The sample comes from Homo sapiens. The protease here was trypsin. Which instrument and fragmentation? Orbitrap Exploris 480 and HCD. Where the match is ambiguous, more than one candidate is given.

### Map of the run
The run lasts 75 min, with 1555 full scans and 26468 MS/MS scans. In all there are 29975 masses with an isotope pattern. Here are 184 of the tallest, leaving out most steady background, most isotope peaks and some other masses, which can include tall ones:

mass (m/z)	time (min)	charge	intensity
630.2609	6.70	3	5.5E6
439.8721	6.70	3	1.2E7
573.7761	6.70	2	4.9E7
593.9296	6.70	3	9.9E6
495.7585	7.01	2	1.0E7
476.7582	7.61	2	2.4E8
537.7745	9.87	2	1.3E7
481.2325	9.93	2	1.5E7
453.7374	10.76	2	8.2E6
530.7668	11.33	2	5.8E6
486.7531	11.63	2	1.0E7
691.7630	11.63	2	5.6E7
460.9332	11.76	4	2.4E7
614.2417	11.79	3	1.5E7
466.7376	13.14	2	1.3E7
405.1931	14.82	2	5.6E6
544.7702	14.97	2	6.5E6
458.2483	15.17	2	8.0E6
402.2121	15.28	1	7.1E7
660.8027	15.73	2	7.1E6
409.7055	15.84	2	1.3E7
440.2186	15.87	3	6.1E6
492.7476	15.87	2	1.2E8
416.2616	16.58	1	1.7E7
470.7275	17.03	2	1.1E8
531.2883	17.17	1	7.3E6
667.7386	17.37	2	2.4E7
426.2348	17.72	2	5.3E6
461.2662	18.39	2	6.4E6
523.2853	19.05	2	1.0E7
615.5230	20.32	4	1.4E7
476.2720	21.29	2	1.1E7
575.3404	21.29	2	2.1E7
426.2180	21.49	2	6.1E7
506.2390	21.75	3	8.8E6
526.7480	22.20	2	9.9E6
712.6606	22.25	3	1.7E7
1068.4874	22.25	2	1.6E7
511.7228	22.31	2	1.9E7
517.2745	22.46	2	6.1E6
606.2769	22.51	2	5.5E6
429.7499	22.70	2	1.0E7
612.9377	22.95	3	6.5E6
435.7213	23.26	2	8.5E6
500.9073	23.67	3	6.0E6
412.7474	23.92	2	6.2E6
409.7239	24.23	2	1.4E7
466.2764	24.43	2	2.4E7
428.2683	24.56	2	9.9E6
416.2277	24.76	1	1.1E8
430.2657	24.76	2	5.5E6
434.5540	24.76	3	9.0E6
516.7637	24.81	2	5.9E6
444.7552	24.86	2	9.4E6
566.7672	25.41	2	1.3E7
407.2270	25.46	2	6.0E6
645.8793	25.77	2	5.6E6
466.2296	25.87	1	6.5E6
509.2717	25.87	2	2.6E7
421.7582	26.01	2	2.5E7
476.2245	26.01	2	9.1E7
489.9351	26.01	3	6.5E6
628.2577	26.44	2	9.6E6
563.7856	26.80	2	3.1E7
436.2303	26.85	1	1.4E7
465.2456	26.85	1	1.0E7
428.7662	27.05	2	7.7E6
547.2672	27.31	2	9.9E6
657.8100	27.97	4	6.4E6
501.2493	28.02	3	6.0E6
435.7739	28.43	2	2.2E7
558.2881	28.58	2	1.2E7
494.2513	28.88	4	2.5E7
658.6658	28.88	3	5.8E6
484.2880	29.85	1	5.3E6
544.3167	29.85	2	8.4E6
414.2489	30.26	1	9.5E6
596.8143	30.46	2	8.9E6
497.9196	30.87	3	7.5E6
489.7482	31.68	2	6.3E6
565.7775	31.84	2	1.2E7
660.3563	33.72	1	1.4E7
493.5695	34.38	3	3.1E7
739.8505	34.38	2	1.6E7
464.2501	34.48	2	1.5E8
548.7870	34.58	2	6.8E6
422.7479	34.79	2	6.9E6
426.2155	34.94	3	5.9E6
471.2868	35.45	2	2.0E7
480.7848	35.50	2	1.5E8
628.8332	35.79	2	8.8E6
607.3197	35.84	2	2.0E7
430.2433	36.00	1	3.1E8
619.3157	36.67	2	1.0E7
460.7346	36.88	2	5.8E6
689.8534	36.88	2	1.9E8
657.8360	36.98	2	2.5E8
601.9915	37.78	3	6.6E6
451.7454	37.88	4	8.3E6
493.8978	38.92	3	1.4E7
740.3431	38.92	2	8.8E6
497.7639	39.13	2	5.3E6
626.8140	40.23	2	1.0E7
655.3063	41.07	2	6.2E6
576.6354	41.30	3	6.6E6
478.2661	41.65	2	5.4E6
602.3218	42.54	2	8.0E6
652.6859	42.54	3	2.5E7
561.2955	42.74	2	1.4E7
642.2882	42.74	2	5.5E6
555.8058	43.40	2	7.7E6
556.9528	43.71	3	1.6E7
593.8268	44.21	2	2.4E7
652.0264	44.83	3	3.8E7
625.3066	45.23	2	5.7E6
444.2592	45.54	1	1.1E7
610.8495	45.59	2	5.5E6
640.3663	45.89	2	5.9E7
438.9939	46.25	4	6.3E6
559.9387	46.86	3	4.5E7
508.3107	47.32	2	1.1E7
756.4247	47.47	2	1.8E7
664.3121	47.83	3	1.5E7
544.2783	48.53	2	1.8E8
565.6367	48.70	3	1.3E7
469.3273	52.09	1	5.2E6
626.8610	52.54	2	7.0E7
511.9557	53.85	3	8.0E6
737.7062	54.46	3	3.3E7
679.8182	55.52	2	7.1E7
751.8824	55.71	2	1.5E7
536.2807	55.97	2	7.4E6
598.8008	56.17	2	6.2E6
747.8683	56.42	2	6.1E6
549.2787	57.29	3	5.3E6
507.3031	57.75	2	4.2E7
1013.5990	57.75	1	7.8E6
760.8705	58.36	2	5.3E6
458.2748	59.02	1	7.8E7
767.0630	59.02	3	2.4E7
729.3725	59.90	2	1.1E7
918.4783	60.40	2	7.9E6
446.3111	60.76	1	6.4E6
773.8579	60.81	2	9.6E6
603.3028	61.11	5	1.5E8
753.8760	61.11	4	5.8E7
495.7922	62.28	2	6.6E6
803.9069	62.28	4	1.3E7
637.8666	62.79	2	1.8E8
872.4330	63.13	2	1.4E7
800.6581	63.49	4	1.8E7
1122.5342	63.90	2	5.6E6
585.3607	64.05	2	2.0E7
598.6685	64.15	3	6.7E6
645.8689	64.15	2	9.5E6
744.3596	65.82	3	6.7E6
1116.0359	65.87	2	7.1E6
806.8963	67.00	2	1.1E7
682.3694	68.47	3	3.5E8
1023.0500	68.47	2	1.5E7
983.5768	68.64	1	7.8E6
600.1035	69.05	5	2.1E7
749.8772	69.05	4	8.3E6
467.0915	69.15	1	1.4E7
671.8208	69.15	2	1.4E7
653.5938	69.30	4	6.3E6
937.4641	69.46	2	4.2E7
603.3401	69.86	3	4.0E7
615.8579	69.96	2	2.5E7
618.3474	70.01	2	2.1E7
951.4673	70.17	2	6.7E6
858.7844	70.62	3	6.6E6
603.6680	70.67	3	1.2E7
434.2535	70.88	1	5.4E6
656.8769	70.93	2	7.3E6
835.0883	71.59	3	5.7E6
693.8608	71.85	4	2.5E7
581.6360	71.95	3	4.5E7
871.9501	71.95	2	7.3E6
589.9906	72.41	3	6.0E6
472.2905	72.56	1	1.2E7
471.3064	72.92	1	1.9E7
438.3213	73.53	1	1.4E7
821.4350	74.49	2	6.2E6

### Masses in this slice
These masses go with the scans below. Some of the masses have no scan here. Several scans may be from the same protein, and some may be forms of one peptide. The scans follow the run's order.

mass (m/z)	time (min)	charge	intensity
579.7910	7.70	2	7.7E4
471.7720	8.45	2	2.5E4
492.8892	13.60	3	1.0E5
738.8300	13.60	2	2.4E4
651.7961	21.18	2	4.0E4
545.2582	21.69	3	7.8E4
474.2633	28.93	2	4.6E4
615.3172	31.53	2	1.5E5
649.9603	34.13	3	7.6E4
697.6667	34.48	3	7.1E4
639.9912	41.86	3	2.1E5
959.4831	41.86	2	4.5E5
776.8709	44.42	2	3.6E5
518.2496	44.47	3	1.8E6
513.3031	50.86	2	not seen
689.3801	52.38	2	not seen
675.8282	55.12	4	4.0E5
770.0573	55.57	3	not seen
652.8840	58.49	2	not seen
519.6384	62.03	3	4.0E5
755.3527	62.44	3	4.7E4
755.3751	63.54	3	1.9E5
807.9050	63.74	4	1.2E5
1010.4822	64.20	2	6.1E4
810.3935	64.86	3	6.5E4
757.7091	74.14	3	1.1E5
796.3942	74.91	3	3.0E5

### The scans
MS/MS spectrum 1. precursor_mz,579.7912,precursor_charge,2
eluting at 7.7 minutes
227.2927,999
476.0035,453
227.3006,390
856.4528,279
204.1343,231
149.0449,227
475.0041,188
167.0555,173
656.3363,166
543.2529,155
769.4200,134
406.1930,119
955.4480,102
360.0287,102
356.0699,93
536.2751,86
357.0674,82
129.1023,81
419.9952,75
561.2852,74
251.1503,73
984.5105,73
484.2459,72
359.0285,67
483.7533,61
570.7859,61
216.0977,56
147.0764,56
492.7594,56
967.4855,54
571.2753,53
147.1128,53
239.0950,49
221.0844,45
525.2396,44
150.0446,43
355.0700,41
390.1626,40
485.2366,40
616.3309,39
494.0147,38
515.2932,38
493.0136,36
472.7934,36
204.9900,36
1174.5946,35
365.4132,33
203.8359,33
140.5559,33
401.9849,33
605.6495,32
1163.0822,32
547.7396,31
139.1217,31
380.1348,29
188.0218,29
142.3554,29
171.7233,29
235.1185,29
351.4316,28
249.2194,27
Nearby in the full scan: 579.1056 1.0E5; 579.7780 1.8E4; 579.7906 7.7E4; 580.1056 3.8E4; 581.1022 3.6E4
Proposed sequence: SSQSLLHSDGK
How sure: 99%
From: Immunoglobulin kappa variable 2D-29 (IGKV2D-29, A0A075B6S2) (or a close relative)
Fragment annotation:
- y(1)-H2O, 129.1023
- a(2), 147.0764
- y(1), 147.1128
- y(2), 204.1343
- b(4), 390.1626
- y(4), 406.1930
- y(9)-H2O++, 483.7533
- y(9)-NH3++, 484.2459
- b(5)-H2O, 485.2366
- y(9)++, 492.7594
- y(5)-H2O, 525.2396
- y(10)++, 536.2751
- y(5), 543.2529
- p-H2O++, 570.7859
- p-NH3++, 571.2753
- b(6), 616.3309
- y(6), 656.3363
- y(7), 769.4200
- y(8), 856.4528
- b(9), 955.4480
- y(9)-NH3, 967.4855
- y(9), 984.5105

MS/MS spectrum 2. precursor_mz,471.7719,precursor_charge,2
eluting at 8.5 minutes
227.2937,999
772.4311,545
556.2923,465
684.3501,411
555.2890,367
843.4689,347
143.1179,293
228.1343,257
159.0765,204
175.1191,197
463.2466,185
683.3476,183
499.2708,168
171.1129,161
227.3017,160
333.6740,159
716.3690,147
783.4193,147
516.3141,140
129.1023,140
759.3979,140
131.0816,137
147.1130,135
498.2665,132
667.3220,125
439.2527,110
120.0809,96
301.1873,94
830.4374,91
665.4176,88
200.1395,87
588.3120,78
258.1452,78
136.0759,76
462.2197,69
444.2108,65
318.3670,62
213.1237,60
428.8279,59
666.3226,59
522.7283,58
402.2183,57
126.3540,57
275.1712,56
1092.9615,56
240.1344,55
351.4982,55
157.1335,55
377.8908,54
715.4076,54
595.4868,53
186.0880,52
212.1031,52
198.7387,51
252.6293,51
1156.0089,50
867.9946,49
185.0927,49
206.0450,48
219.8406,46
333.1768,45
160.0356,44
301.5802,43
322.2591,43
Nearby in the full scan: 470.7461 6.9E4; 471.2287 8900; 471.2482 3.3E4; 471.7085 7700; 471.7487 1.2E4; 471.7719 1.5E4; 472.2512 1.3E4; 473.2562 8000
Proposed sequence: VAGAQIQGAK
How sure: 99%
From: NAD(P) transhydrogenase, mitochondrial (NNT, Q13423)
Fragment annotation:
- y(1)-H2O, 129.1023
- a(2), 143.1179
- y(1), 147.1130
- b(2), 171.1129
- a(3), 200.1395
- b(3), 228.1343
- y(3)-NH3, 258.1452
- y(3), 275.1712
- y(5), 516.3141
- y(7), 715.4076
- y(8), 772.4311
- y(9), 843.4689

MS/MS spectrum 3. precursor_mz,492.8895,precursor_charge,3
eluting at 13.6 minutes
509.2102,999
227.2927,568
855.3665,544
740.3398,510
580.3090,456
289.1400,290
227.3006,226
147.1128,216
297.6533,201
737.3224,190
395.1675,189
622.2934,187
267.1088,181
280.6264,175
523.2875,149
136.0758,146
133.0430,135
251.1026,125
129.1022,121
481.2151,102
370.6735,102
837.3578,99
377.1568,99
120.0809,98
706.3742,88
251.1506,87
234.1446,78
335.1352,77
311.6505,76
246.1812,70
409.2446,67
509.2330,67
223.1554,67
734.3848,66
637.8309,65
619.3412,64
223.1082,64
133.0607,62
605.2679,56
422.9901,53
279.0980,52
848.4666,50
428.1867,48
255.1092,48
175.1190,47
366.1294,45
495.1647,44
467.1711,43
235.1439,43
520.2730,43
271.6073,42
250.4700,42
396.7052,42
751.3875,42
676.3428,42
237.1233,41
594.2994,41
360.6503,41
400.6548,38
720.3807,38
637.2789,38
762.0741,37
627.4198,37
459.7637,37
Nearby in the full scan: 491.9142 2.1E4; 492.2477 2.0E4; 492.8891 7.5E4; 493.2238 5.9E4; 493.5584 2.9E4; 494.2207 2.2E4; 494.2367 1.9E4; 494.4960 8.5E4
Proposed sequence: HEQNIDC(cam)GGGYVK
How sure: 99%
From: Calreticulin (CALR, P27797)
Fragment annotation:
- y(1)-H2O, 129.1022
- imm(C(cam)), 133.0430
- imm(Y), 136.0758
- y(1), 147.1128
- y(2), 246.1812
- b(4)++, 255.1092
- b(2), 267.1088
- b(5)++, 311.6505
- internal-GGGY, 335.1352
- b(6)-NH3++, 360.6503
- y(7)++, 370.6735
- b(3)-H2O, 377.1568
- b(3), 395.1675
- y(3), 409.2446
- y(8)++, 428.1867
- a(4), 481.2151
- b(4), 509.2102
- y(5), 523.2875
- y(6), 580.3090
- a(5), 594.2994
- b(5)-NH3, 605.2679
- b(5), 622.2934
- b(6), 737.3224
- y(7), 740.3398
- y(8)-H2O, 837.3578
- y(8), 855.3665
Probably mixed in: DYSVTANSK, 2+, precursor 492.73. Ions: y(2) 234.1446, b(2) 279.0980, b(3) 366.1294, y(5) 520.2730, y(6) 619.3412, b(6) 637.2789, y(7) 706.3742

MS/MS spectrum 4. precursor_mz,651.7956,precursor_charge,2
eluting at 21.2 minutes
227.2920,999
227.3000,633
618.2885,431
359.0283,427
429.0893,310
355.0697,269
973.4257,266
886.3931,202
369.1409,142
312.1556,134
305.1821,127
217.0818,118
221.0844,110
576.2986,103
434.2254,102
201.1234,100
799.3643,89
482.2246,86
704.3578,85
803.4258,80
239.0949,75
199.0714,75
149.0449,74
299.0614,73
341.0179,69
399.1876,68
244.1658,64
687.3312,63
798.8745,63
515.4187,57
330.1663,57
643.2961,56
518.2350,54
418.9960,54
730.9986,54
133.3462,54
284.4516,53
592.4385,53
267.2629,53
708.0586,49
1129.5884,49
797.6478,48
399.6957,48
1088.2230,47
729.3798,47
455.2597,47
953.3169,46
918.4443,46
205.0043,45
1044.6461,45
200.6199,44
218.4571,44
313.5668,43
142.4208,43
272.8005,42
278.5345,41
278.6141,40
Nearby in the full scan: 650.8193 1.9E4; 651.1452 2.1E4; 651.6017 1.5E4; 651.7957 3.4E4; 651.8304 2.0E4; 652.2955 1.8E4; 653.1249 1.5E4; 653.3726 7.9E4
Proposed sequence: ESLSSYW(ox)ESAK
How sure: 75%
Not ruled out: other 25%
From: Apolipoprotein C-II (APOC2, P02655), if the peptide is right
Fragment annotation:
- b(2)-H2O, 199.0714
- y(2)-NH3, 201.1234
- b(2), 217.0818
- y(3), 305.1821
- b(3)-H2O, 312.1556
- b(3), 330.1663
- b(4)-H2O, 399.1876
- y(4), 434.2254
- y(5)-H2O, 618.2885
- y(6), 799.3643
- y(7), 886.3931
- y(8), 973.4257

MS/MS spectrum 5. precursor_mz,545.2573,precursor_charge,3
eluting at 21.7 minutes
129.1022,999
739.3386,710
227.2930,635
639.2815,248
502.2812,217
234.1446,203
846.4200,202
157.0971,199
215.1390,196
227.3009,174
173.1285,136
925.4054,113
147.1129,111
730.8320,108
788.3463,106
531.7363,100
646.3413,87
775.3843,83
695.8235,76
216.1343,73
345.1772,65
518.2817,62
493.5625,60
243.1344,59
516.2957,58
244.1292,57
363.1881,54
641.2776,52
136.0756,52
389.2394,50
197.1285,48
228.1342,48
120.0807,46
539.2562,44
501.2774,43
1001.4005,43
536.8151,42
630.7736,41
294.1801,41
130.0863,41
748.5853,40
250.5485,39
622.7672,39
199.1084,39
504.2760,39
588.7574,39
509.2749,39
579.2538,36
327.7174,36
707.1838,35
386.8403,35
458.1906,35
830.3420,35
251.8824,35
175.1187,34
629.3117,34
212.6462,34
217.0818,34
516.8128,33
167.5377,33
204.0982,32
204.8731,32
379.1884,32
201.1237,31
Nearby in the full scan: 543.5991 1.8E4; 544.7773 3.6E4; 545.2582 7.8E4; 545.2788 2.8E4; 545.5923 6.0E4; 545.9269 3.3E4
Proposed sequence: GVSLTNHHFYDESK
How sure: 99%
From: Glucosidase 2 subunit beta (PRKCSH, P14314)
Fragment annotation:
- imm(F), 120.0807
- a(2), 129.1022
- y(1)-NH3, 130.0863
- imm(Y), 136.0756
- y(1), 147.1129
- b(2), 157.0971
- internal-SL-CO, 173.1285
- internal-LT-H2O, 197.1285
- internal-SL, 201.1237
- internal-LT, 215.1390
- a(3), 216.1343
- internal-ES, 217.0818
- y(2), 234.1446
- b(3), 244.1292
- y(3)-H2O, 345.1772
- y(3), 363.1881
- y(8)++, 531.7363
- p-H2O+++, 539.2562
- y(9)++, 588.7574
- y(10)-NH3++, 630.7736
- y(10)++, 639.2815
- y(5), 641.2776
- y(11)++, 695.8235
- y(12)-NH3++, 730.8320
- y(12)++, 739.3386
- y(6), 788.3463
- b(8), 846.4200
- y(7), 925.4054

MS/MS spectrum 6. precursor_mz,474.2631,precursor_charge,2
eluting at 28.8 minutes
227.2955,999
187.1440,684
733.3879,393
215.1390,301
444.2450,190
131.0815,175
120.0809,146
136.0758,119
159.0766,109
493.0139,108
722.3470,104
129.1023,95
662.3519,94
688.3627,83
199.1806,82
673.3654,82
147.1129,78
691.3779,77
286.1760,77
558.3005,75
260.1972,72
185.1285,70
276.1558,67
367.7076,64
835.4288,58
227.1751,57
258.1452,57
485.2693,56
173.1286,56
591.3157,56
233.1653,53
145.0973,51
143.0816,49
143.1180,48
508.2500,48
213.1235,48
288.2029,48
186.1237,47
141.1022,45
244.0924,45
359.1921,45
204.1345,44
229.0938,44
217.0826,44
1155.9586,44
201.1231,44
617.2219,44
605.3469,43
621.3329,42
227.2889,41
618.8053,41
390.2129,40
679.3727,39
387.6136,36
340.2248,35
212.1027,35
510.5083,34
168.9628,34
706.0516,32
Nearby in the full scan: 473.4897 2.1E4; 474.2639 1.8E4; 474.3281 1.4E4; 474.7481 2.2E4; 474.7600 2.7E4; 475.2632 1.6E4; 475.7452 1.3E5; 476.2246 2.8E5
Proposed sequence: TLAAFPAEK
How sure: 99%
From: Serine/threonine-protein phosphatase CPPED1 (CPPED1, Q9BRF8)
Fragment annotation:
- imm(F), 120.0809
- y(1)-H2O, 129.1023
- y(1), 147.1129
- a(2), 187.1440
- b(2), 215.1390
- y(2)-H2O, 258.1452
- y(2), 276.1558
- b(3), 286.1760
- y(4), 444.2450
- y(5), 591.3157
- y(6), 662.3519
- y(7), 733.3879

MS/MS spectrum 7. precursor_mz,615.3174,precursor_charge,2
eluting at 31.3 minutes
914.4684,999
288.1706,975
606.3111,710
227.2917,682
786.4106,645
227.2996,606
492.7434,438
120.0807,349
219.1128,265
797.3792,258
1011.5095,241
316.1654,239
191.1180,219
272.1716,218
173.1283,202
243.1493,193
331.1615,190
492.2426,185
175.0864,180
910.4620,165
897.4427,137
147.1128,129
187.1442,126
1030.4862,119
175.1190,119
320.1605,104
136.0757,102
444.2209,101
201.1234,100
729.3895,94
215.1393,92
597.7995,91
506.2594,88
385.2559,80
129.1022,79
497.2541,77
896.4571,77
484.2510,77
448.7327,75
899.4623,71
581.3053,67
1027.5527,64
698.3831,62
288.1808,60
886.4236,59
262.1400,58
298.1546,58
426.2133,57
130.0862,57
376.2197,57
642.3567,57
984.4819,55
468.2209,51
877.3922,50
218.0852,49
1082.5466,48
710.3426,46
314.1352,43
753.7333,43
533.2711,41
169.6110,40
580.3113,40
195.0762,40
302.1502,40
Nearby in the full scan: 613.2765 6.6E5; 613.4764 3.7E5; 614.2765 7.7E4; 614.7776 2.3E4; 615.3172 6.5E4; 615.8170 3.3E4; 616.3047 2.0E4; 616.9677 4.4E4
Proposed sequence: FATLYSTRDR
How sure: 95%
From: Endonuclease domain-containing 1 protein (ENDOD1, O94919)
Fragment annotation:
- imm(F), 120.0807
- imm(Y), 136.0757
- y(1), 175.1190
- a(2), 191.1180
- b(2), 219.1128
- b(3)-H2O, 302.1502
- b(3), 320.1605
- y(8)-H2O++, 497.2541
- y(8)++, 506.2594
- y(9)-NH3++, 533.2711
- p-H2O++, 606.3111
- y(6), 797.3792
- y(7), 910.4620
- y(8), 1011.5095
- y(9), 1082.5466

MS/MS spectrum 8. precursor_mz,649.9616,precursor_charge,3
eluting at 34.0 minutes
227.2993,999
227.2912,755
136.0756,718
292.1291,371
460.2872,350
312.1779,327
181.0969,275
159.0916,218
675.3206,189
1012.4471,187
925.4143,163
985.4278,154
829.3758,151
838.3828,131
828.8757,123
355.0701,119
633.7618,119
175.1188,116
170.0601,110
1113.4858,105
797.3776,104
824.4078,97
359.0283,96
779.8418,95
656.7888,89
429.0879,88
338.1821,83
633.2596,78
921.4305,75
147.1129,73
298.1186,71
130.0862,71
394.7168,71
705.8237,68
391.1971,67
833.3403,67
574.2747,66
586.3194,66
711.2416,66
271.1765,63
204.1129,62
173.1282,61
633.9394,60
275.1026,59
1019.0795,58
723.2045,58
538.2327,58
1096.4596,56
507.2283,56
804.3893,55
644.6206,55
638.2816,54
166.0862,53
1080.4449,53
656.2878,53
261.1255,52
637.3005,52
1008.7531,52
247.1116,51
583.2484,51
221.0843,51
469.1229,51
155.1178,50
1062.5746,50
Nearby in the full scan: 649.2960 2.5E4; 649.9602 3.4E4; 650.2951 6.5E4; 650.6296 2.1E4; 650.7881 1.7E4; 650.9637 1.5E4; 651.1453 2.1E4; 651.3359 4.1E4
Proposed sequence: YQVM(ox)VNGQSSYTFDHR
How sure: 99%
From: Galectin-10 (CLC, Q05315)
Fragment annotation:
- imm(Y), 136.0756
- y(1), 175.1188
- b(2)-NH3, 275.1026
- b(2), 292.1291
- y(2), 312.1779
- b(3), 391.1971
- b(4), 538.2327
- y(4), 574.2747
- b(5), 637.3005
- y(11)++, 656.2878
- y(5), 675.3206
- y(12)++, 705.8237
- y(14)++, 828.8757
- y(14)++ isotope, 829.3758
- y(6), 838.3828
- y(7), 925.4143
- y(8), 1012.4471

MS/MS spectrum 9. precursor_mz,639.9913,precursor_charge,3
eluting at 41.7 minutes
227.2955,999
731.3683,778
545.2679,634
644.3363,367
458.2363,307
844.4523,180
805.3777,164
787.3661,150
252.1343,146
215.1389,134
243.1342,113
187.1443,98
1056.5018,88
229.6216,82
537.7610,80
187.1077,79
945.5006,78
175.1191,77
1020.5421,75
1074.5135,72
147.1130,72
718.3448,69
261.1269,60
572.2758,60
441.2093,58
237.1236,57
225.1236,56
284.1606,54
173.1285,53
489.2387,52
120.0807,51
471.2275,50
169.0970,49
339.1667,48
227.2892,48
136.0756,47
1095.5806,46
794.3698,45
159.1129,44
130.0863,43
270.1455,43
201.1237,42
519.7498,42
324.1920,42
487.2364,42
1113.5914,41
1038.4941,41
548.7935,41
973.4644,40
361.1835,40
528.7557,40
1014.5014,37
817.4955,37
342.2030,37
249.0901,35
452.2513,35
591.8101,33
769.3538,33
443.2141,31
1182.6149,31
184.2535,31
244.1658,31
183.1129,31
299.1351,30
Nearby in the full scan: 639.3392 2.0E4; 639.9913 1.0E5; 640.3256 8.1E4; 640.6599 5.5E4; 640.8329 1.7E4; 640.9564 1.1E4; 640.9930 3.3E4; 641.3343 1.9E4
Proposed sequence: EIVM(ox)TQSPATLSVSPGER
How sure: 99%
From: Immunoglobulin kappa variable 3D-15 (IGKV3D-15, A0A087WSY6) (or a close relative)
Fragment annotation:
- internal-SV-CO, 159.1129
- internal-PA, 169.0970
- internal-LS-CO, 173.1285
- y(1), 175.1191
- internal-LS-H2O, 183.1129
- internal-SV, 187.1077
- internal-LS, 201.1237
- a(2), 215.1389
- b(2)-H2O, 225.1236
- y(4)++, 229.6216
- b(2), 243.1342
- internal-M(ox)T, 249.0901
- internal-PAT-H2O, 252.1343
- internal-PAT, 270.1455
- internal-VSP, 284.1606
- b(3)-H2O, 324.1920
- b(3), 342.2030
- y(3), 361.1835
- y(4)-NH3, 441.2093
- y(4), 458.2363
- b(4)-H2O, 471.2275
- b(4), 489.2387
- y(5), 545.2679
- b(5)-H2O, 572.2758
- y(12)-H2O++, 591.8101
- y(6), 644.3363
- b(6), 718.3448
- y(7), 731.3683
- b(7)-H2O, 787.3661
- b(7), 805.3777
- y(8), 844.4523
- y(9), 945.5006
- b(9), 973.4644
- b(10)-H2O, 1056.5018
- b(10), 1074.5135
- y(11)-H2O, 1095.5806
- y(11), 1113.5914
- y(12)-H2O, 1182.6149

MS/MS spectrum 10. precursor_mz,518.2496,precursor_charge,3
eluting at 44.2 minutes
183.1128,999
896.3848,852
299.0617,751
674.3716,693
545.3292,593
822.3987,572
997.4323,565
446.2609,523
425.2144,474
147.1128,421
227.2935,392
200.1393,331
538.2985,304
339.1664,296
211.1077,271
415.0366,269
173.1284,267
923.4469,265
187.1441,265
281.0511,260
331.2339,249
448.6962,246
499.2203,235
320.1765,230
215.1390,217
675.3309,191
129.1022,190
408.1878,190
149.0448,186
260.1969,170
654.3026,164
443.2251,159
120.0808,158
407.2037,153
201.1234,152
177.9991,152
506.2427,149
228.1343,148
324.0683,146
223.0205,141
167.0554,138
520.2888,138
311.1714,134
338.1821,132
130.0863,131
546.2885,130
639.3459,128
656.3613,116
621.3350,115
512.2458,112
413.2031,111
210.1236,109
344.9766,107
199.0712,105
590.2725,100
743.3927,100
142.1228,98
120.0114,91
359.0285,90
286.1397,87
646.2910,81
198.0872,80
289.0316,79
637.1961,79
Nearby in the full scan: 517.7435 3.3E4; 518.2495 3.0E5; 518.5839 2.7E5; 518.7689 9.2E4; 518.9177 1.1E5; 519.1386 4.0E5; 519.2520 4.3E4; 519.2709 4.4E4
Proposed sequence: QVQSLTC(cys)EVDALK
How sure: 90%
From: Vimentin (VIM, P08670)
Fragment annotation:
- y(1)-H2O, 129.1022
- y(1)-NH3, 130.0863
- y(1), 147.1128
- internal-SL-CO, 173.1284
- internal-SL-H2O, 183.1128
- internal-LT-CO, 187.1441
- a(2), 200.1393
- internal-SL, 201.1234
- b(2)-H2O, 210.1236
- b(2)-NH3, 211.1077
- internal-LT, 215.1390
- b(2), 228.1343
- y(2), 260.1969
- internal-VDA, 286.1397
- internal-TC(cys), 324.0683
- y(3), 331.2339
- b(3)-H2O, 338.1821
- b(3)-NH3, 339.1664
- b(4)-H2O, 425.2144
- b(4), 443.2251
- y(4), 446.2609
- y(7)++, 448.6962
- y(8)++, 499.2203
- p-H2O+++, 512.2458
- b(5)-H2O, 538.2985
- y(5), 545.3292
- y(10)-H2O++, 590.2725
- b(6)-H2O, 639.3459
- y(11)-H2O++, 654.3026
- y(6)-H2O, 656.3613
- y(6), 674.3716
- y(7), 896.3848
- y(8), 997.4323

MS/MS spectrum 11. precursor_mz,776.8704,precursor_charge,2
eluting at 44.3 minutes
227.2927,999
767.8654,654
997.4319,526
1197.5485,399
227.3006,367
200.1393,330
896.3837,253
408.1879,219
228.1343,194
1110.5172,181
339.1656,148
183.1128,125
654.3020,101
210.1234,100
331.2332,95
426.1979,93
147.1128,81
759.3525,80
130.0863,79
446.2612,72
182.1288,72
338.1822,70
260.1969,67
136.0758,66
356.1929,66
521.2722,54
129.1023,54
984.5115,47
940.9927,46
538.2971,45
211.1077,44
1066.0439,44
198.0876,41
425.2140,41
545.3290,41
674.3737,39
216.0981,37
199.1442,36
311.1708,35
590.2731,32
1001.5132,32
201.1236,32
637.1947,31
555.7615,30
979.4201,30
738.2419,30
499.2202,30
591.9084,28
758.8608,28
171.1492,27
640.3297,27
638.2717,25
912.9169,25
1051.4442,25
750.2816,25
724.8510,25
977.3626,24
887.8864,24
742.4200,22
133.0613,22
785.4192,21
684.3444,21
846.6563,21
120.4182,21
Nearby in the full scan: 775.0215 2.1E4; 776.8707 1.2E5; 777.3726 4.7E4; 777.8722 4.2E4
The same neutral mass as scan 10, in a different charge state and at about the same time. The peaks in common include that scan's y(2), y(3), y(4), y(5), y(6), y(7), y(8) and y(8)++.
Proposed sequence: QVQSLTC(cys)EVDALK
How sure: 90%
From: Vimentin (VIM, P08670)
Fragment annotation:
- y(1)-H2O, 129.1023
- y(1)-NH3, 130.0863
- y(1), 147.1128
- internal-SL-H2O, 183.1128
- internal-QS-H2O, 198.0876
- a(2), 200.1393
- internal-SL, 201.1236
- b(2)-H2O, 210.1234
- b(2)-NH3, 211.1077
- internal-QS, 216.0981
- b(2), 228.1343
- y(2), 260.1969
- y(3), 331.2332
- b(3)-H2O, 338.1822
- b(3)-NH3, 339.1656
- b(3), 356.1929
- b(4)-H2O, 425.2140
- b(4)-NH3, 426.1979
- y(4), 446.2612
- y(8)++, 499.2202
- b(5)-H2O, 538.2971
- y(5), 545.3290
- y(9)++, 555.7615
- y(10)-H2O++, 590.2731
- b(6)-NH3, 640.3297
- y(11)-H2O++, 654.3020
- y(6), 674.3737
- p-H2O++, 767.8654
- y(7), 896.3837
- y(8)-H2O, 979.4201
- y(8), 997.4319
- y(9), 1110.5172
- y(10), 1197.5485

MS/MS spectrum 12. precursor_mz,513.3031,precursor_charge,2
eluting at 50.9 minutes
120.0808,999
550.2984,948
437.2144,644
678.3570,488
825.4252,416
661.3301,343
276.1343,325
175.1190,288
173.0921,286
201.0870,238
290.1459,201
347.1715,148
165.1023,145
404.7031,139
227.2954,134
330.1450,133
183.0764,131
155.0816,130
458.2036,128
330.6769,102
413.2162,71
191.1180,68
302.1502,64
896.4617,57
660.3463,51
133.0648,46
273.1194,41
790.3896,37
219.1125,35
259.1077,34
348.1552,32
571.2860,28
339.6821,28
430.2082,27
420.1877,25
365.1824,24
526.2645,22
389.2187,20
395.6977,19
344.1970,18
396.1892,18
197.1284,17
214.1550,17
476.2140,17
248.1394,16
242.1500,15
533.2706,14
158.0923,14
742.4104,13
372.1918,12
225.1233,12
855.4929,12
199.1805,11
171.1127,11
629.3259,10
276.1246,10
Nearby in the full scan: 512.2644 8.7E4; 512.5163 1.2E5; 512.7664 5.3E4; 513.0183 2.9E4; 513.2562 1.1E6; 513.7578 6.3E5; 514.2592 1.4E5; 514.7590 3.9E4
Proposed sequence: AVLLDLEPR
How sure: 45%
Not ruled out: other 55%
From: Tubulin gamma-2 chain (TUBG2, Q9NRH3) (or a close relative), if the peptide is right
Fragment annotation:
- y(1)-NH3, 158.0923
- b(2), 171.1127
- y(1), 175.1190
- y(5), 629.3259
- y(6), 742.4104
- y(7), 855.4929
Probably mixed in: EAFQLFDR, 2+, precursor 513.26. Ions: b(2) 201.0870, y(2) 290.1459, b(3) 348.1552, y(3) 437.2144, b(4) 476.2140, y(4) 550.2984, y(5) 678.3570, y(6) 825.4252, y(7) 896.4617

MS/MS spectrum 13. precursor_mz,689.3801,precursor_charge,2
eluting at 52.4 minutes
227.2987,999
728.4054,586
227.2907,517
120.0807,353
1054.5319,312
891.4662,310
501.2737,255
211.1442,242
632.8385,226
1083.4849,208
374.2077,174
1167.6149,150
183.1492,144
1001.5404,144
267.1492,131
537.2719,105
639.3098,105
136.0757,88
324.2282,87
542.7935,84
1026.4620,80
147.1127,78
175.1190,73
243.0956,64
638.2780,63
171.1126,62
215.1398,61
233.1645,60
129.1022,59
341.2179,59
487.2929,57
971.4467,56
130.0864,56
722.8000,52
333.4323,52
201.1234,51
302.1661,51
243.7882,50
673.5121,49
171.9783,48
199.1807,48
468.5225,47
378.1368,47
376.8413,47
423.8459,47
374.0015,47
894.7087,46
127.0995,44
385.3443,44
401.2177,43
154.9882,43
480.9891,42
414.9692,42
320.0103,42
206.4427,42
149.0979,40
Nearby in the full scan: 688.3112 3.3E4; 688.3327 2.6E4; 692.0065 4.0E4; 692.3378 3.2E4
Proposed sequence: IPLYYPNAGLTR
How sure: 99%
From: Apolipoprotein(a) (LPA, P08519)
Fragment annotation:
- imm(Y), 136.0757
- y(1), 175.1190
- a(2), 183.1492
- b(2), 211.1442
- b(3), 324.2282
- internal-PLY, 374.2077
- b(4), 487.2929
- internal-PLYY, 537.2719
- y(11)++, 632.8385
- y(7), 728.4054
- y(8), 891.4662
- y(9), 1054.5319
- y(10), 1167.6149

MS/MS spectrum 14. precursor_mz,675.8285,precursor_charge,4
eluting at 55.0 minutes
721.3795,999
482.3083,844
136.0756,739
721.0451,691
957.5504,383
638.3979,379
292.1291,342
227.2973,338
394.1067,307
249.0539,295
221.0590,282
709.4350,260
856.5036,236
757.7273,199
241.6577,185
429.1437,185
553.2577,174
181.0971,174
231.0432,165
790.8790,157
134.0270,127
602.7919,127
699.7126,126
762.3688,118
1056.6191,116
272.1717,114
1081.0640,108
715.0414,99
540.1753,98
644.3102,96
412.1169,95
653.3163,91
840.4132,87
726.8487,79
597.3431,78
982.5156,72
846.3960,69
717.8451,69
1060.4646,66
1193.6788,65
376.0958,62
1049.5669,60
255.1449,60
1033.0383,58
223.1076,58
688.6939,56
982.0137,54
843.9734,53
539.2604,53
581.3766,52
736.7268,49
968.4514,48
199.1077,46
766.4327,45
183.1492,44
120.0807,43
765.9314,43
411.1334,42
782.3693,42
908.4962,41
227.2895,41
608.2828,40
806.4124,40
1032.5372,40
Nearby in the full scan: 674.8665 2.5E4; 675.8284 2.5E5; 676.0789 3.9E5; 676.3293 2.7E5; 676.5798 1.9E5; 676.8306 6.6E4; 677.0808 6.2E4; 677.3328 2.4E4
Proposed sequence: none found

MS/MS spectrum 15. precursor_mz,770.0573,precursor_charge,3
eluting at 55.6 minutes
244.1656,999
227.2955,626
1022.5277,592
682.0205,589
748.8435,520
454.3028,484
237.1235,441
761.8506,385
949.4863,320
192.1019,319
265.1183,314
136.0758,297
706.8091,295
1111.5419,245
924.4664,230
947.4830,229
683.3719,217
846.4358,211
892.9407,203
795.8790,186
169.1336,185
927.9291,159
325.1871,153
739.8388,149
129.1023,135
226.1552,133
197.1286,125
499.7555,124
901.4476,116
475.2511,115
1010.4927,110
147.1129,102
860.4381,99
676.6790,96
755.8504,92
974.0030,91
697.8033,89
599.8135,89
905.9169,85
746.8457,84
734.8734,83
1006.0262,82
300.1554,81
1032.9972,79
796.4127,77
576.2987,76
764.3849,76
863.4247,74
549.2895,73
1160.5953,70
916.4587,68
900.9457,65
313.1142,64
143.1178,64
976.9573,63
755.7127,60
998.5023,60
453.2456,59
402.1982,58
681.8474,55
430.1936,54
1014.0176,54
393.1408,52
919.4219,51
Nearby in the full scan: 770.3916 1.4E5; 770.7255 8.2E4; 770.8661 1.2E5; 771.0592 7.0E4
Proposed sequence: not identified

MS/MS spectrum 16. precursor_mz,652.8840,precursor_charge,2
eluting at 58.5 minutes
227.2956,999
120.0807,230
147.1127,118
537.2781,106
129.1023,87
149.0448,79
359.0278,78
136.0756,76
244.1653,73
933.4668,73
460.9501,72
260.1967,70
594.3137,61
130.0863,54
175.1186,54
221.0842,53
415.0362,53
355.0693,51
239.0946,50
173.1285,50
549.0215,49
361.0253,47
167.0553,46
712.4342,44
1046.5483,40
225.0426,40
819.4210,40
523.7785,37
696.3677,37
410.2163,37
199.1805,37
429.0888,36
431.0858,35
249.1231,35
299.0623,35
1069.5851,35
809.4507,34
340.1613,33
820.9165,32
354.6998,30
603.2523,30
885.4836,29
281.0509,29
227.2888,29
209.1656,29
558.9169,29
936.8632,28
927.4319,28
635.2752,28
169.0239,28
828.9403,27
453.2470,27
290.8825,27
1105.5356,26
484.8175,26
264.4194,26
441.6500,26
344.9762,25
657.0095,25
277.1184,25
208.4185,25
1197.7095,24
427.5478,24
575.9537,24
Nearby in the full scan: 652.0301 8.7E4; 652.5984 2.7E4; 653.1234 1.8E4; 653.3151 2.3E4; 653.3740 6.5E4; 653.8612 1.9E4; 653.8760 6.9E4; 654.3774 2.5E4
Proposed sequence: unknown

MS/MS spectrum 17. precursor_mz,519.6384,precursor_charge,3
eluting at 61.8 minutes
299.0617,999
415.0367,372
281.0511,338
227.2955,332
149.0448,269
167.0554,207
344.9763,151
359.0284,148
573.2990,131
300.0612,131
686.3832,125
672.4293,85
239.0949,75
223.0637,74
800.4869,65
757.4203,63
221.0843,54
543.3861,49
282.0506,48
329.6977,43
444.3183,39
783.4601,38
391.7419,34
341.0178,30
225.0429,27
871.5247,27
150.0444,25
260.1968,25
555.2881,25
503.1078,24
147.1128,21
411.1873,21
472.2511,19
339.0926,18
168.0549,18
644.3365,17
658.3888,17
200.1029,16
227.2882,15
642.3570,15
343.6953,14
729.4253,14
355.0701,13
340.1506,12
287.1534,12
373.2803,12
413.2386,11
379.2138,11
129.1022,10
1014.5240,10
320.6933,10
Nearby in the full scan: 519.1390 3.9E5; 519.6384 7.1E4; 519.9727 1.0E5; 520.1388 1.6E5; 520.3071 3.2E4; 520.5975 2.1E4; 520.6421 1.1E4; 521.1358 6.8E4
Proposed sequence: SRLDTLAQEVALLK
How sure: 99%
From: Tetranectin (CLEC3B, P05452)
Fragment annotation:
- y(1)-H2O, 129.1022
- y(1), 147.1128
- y(2), 260.1968
- b(5)++, 287.1534
- b(6)++, 343.6953
- y(3), 373.2803
- b(7)++, 379.2138
- y(7)-H2O++, 391.7419
- y(4), 444.3183
- b(4), 472.2511
- y(5), 543.3861
- b(5)-H2O, 555.2881
- b(5), 573.2990
- a(6), 658.3888
- y(6), 672.4293
- b(6), 686.3832
- a(7), 729.4253
- b(7), 757.4203
- y(7)-NH3, 783.4601
- y(7), 800.4869
- y(8), 871.5247
- b(9), 1014.5240

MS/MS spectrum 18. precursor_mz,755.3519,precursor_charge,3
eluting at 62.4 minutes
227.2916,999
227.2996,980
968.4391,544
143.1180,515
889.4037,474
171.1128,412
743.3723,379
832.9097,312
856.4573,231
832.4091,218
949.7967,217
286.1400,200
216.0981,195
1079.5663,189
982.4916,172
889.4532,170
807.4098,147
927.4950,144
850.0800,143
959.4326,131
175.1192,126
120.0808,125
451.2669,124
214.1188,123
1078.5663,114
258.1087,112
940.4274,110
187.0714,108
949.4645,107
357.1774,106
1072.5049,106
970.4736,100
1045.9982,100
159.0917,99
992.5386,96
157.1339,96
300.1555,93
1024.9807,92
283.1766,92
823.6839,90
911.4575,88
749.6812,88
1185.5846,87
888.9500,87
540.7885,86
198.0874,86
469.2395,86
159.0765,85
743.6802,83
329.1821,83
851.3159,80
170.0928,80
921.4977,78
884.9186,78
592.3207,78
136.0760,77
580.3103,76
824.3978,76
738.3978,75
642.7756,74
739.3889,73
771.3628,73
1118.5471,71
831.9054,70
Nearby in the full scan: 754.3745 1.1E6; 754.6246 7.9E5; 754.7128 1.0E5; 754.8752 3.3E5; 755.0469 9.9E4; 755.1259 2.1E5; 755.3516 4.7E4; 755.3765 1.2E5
Proposed sequence: GGTLGTPQTGSENDALYEYLR + a sodium ion in place of a proton (+21.982 Da) (site open)
How sure: 40%
Not ruled out: other 60%
From: Tetranectin (CLEC3B, P05452), if the peptide is right
Fragment annotation:
- imm(Y), 136.0760
- y(1), 175.1192
- b(3)-H2O, 198.0874
- b(3), 216.0981
- internal-DAL, 300.1555
- b(4), 329.1821
- y(3), 451.2669
- b(6)-H2O, 469.2395
- y(4), 580.3103
- y(5), 743.3723
- p-NH3+++, 749.6812
- y(6), 856.4573
- y(15)++, 889.4037
- y(7), 927.4950
- y(17)-H2O++, 959.4326
- y(17)++, 968.4391
- y(18)++, 1024.9807

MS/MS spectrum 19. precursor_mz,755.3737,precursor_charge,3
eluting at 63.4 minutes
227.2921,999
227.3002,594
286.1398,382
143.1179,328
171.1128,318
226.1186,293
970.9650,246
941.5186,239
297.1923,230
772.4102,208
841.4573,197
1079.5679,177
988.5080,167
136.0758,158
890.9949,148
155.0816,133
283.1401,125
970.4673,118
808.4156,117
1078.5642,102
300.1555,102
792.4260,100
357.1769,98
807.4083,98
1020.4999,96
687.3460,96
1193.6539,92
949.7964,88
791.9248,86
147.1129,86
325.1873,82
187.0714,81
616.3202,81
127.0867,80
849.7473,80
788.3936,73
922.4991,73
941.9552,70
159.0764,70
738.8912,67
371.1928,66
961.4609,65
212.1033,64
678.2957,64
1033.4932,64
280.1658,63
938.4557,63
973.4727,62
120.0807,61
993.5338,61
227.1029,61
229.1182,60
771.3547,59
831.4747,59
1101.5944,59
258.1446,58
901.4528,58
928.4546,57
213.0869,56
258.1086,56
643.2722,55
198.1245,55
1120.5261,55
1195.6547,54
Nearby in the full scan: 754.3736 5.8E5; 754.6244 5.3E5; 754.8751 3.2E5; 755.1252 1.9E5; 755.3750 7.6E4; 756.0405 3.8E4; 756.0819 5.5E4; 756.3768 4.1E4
Proposed sequence: no confident match

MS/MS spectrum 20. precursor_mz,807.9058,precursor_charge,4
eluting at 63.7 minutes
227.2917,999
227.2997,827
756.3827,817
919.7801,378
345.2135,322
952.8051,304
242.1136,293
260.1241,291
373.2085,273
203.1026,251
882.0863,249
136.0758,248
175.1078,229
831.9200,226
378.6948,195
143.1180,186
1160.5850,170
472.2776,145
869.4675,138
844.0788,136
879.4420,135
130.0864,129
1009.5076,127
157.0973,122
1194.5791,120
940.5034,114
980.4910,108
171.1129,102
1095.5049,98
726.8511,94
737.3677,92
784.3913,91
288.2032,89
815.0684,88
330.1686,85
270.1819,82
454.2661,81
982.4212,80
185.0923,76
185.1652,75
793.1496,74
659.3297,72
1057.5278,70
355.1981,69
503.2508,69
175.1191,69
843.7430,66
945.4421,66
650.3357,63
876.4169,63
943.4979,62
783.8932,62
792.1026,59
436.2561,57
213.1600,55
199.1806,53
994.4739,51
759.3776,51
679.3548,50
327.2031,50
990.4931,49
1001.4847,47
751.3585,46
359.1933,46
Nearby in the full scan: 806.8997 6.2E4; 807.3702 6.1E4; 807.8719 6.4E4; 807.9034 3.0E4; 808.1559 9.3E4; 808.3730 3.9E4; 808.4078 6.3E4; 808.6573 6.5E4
Proposed sequence: TTGIVLDSGDGVTHNVPIYEGYALPH(ox)AIM(ox)R
How sure: 65%
Not ruled out: TTGIVLDSGDGVTHNVPIYEGYALP(ox)HAIM(ox)R 5%; other 30%
The doubt is over which residue is modified.
From: Actin, aortic smooth muscle (ACTA2, P62736) (or a close relative), if the peptide is right
Fragment annotation for the leading candidate:
- imm(Y), 136.0758
- internal-GI-CO, 143.1180
- internal-GV, 157.0973
- internal-GI, 171.1129
- a(2), 175.1078
- y(1), 175.1191
- b(2)-H2O, 185.0923
- internal-IV-CO, 185.1652
- b(2), 203.1026
- internal-IV, 213.1600
- b(3)-H2O, 242.1136
- b(3), 260.1241
- internal-GIV, 270.1819
- y(5)++, 330.1686
- a(4), 345.2135
- b(4)-H2O, 355.1981
- b(4), 373.2085
- y(6)++, 378.6948
- b(5)-H2O, 454.2661
- b(5), 472.2776
- internal-PIYE, 503.2508
- y(5), 659.3297
- y(12)++, 726.8511
- y(6), 756.3827
- b(16)++, 783.8932
- b(16)++ isotope, 784.3913
- y(14)++, 831.9200
- y(23)+++, 843.7430
- y(23)+++ isotope, 844.0788
- y(7), 869.4675
- y(24)+++, 882.0863
- y(25)+++, 919.7801
- y(8), 940.5034
- y(26)+++, 952.8051
- y(27)+++, 990.4931
- y(28)+++, 1009.5076
- y(18)++, 1057.5278
- y(10), 1160.5850

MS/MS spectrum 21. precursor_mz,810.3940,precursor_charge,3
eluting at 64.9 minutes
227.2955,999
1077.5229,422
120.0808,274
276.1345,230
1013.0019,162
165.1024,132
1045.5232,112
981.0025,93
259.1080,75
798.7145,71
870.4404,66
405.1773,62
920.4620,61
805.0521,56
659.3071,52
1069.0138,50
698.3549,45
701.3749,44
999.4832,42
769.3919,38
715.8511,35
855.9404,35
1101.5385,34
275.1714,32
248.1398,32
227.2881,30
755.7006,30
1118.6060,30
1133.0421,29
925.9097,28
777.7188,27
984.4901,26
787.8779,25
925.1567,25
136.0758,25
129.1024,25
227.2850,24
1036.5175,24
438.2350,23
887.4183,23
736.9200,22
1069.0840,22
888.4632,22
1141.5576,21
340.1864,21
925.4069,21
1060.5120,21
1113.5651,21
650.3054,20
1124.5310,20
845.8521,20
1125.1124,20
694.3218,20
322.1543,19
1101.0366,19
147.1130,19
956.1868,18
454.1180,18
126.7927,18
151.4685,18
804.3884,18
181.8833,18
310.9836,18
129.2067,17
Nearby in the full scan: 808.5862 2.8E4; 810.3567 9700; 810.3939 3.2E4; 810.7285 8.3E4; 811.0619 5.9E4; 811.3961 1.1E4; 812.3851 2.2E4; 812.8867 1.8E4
Proposed sequence: FQEGQEEERLALETALM(ox)YGAK
How sure: 99%
From: Coagulation factor XIII A chain (F13A1, P00488)
Fragment annotation:
- imm(F), 120.0808
- y(1)-H2O, 129.1024
- imm(Y), 136.0758
- y(1), 147.1130
- a(2), 248.1398
- b(2)-NH3, 259.1080
- y(3), 275.1714
- b(2), 276.1345
- b(3), 405.1773
- y(4), 438.2350
- b(11)-H2O++, 650.3054
- b(11)++, 659.3071
- y(6), 698.3549
- b(12)++, 715.8511
- y(7), 769.3919
- p-H2O+++, 804.3884
- y(15)++, 855.9404
- y(8), 870.4404
- y(16)-CH4SO++, 888.4632
- y(16)++, 920.4620
- y(18)-CH4SO++, 981.0025
- y(17)++, 984.4901
- y(9), 999.4832
- y(18)++, 1013.0019
- y(19)-CH4SO++, 1045.5232
- y(19)++, 1077.5229
- y(20)++, 1141.5576

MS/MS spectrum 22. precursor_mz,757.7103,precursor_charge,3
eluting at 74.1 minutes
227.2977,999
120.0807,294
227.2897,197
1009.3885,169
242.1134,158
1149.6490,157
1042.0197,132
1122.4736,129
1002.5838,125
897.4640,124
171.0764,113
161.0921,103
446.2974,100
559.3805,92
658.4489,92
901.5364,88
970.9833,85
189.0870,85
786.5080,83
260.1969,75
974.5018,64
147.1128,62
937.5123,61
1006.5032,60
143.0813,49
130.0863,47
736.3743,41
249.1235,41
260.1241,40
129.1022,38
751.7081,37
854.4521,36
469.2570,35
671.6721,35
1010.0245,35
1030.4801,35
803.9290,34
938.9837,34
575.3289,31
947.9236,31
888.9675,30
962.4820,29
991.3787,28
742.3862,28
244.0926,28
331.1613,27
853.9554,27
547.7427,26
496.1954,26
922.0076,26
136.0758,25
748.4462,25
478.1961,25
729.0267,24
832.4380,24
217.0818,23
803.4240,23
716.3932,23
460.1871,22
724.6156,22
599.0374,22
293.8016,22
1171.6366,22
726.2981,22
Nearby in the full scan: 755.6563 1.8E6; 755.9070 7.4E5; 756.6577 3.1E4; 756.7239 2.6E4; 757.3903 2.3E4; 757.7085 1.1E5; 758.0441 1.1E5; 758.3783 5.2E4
Proposed sequence: no peptide assigned

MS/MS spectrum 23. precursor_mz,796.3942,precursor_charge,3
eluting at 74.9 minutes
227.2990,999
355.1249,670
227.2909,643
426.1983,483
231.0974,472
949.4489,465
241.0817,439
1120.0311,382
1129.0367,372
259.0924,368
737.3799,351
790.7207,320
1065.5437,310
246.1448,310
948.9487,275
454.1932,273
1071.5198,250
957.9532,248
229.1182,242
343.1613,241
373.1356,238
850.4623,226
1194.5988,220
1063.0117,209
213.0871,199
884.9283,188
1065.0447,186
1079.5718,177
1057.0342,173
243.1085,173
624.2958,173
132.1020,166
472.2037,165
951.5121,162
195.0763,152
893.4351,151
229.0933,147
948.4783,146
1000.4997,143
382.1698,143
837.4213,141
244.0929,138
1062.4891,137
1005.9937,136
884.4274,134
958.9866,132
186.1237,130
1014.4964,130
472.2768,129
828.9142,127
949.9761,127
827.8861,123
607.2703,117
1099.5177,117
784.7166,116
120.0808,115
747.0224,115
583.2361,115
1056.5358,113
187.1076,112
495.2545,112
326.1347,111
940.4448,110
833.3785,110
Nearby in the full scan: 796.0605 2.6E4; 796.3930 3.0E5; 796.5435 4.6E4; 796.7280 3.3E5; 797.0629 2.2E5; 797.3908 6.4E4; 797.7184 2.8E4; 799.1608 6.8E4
Proposed sequence: EENVEIHQTLDQTLLELNNL with a sodium ion in place of a proton (+21.982 Da) (unlocalised)
How sure: 90%
From: Isoform 2 of Tropomyosin beta chain (TPM2, P07951-2) (or a close relative)
Fragment annotation:
- y(1), 132.1020
- internal-NN, 229.0933
- y(2)-NH3, 229.1182
- a(2), 231.0974
- b(2)-H2O, 241.0817
- internal-EN, 244.0929
- y(2), 246.1448
- b(2), 259.0924
- y(3)-NH3, 343.1613
- b(3)-H2O, 355.1249
- b(3), 373.1356
- b(7)++, 426.1983
- b(4)-H2O, 454.1932
- b(4), 472.2037
- b(5)-H2O, 583.2361
- y(5)-NH3, 607.2703
- y(5), 624.2958
- y(6), 737.3799
- p-NH3+++, 790.7207
- y(14)-NH3++, 828.9142
- b(7)-H2O, 833.3785
- y(14)++, 837.4213
- y(7), 850.4623
- b(16)-H2O++, 948.9487
- b(16)-NH3++, 949.4489
- y(16)-NH3++, 949.9761
- y(8), 951.5121
- b(16)++, 957.9532
- b(17)-NH3++, 1005.9937
- b(17)++, 1014.4964
- y(18)-NH3++, 1056.5358
- y(18)-NH3++ isotope, 1057.0342
- b(9)-H2O, 1062.4891
- b(18)-NH3++, 1063.0117
- y(18)++, 1065.0447
- y(18)++ isotope, 1065.5437
- b(18)++, 1071.5198
- y(9), 1079.5718
- b(19)-NH3++, 1120.0311
- y(10), 1194.5988

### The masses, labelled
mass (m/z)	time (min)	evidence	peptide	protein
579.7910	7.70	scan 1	SSQSLLHSDGK	IGKV2D-29 (or a close relative)
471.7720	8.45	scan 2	VAGAQIQGAK	NNT
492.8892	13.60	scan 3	HEQNIDC(cam)GGGYVK	CALR
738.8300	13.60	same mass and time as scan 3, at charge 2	HEQNIDC(cam)GGGYVK	CALR
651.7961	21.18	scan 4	ESLSSYW(ox)ESAK (uncertain)	APOC2, if the peptide is right
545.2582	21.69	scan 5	GVSLTNHHFYDESK	PRKCSH
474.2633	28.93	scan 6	TLAAFPAEK	CPPED1
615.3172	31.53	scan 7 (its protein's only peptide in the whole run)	FATLYSTRDR	ENDOD1 (rests on one peptide)
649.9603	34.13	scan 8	YQVM(ox)VNGQSSYTFDHR	CLC
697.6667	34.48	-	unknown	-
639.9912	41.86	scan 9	EIVM(ox)TQSPATLSVSPGER	IGKV3D-15 (or a close relative)
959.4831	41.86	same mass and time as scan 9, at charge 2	EIVM(ox)TQSPATLSVSPGER	IGKV3D-15 (or a close relative)
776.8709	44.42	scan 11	QVQSLTC(cys)EVDALK	VIM
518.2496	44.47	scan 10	QVQSLTC(cys)EVDALK	VIM
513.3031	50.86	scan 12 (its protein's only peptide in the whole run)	AVLLDLEPR (only a guess)	TUBG2 (or a close relative), if the peptide is right (rests on one peptide)
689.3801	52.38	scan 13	IPLYYPNAGLTR	LPA
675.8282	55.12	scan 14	unknown	-
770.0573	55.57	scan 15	unknown	-
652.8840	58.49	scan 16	unknown	-
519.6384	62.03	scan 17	SRLDTLAQEVALLK	CLEC3B
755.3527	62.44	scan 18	GGTLGTPQTGSENDALYEYLR and a sodium ion in place of a proton (+21.982 Da), position not fixed by the fragments (only a guess)	CLEC3B, if the peptide is right
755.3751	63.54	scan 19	unknown	-
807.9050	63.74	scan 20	TTGIVLDSGDGVTHNVPIYEGYALPH(ox)AIM(ox)R (uncertain)	ACTA2 (or a close relative), if the peptide is right
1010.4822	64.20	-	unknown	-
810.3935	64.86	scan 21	FQEGQEEERLALETALM(ox)YGAK	F13A1
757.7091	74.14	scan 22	unknown	-
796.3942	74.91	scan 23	EENVEIHQTLDQTLLELNNL, carrying a sodium ion in place of a proton (+21.982 Da) at an undetermined site	TPM2 (or a close relative)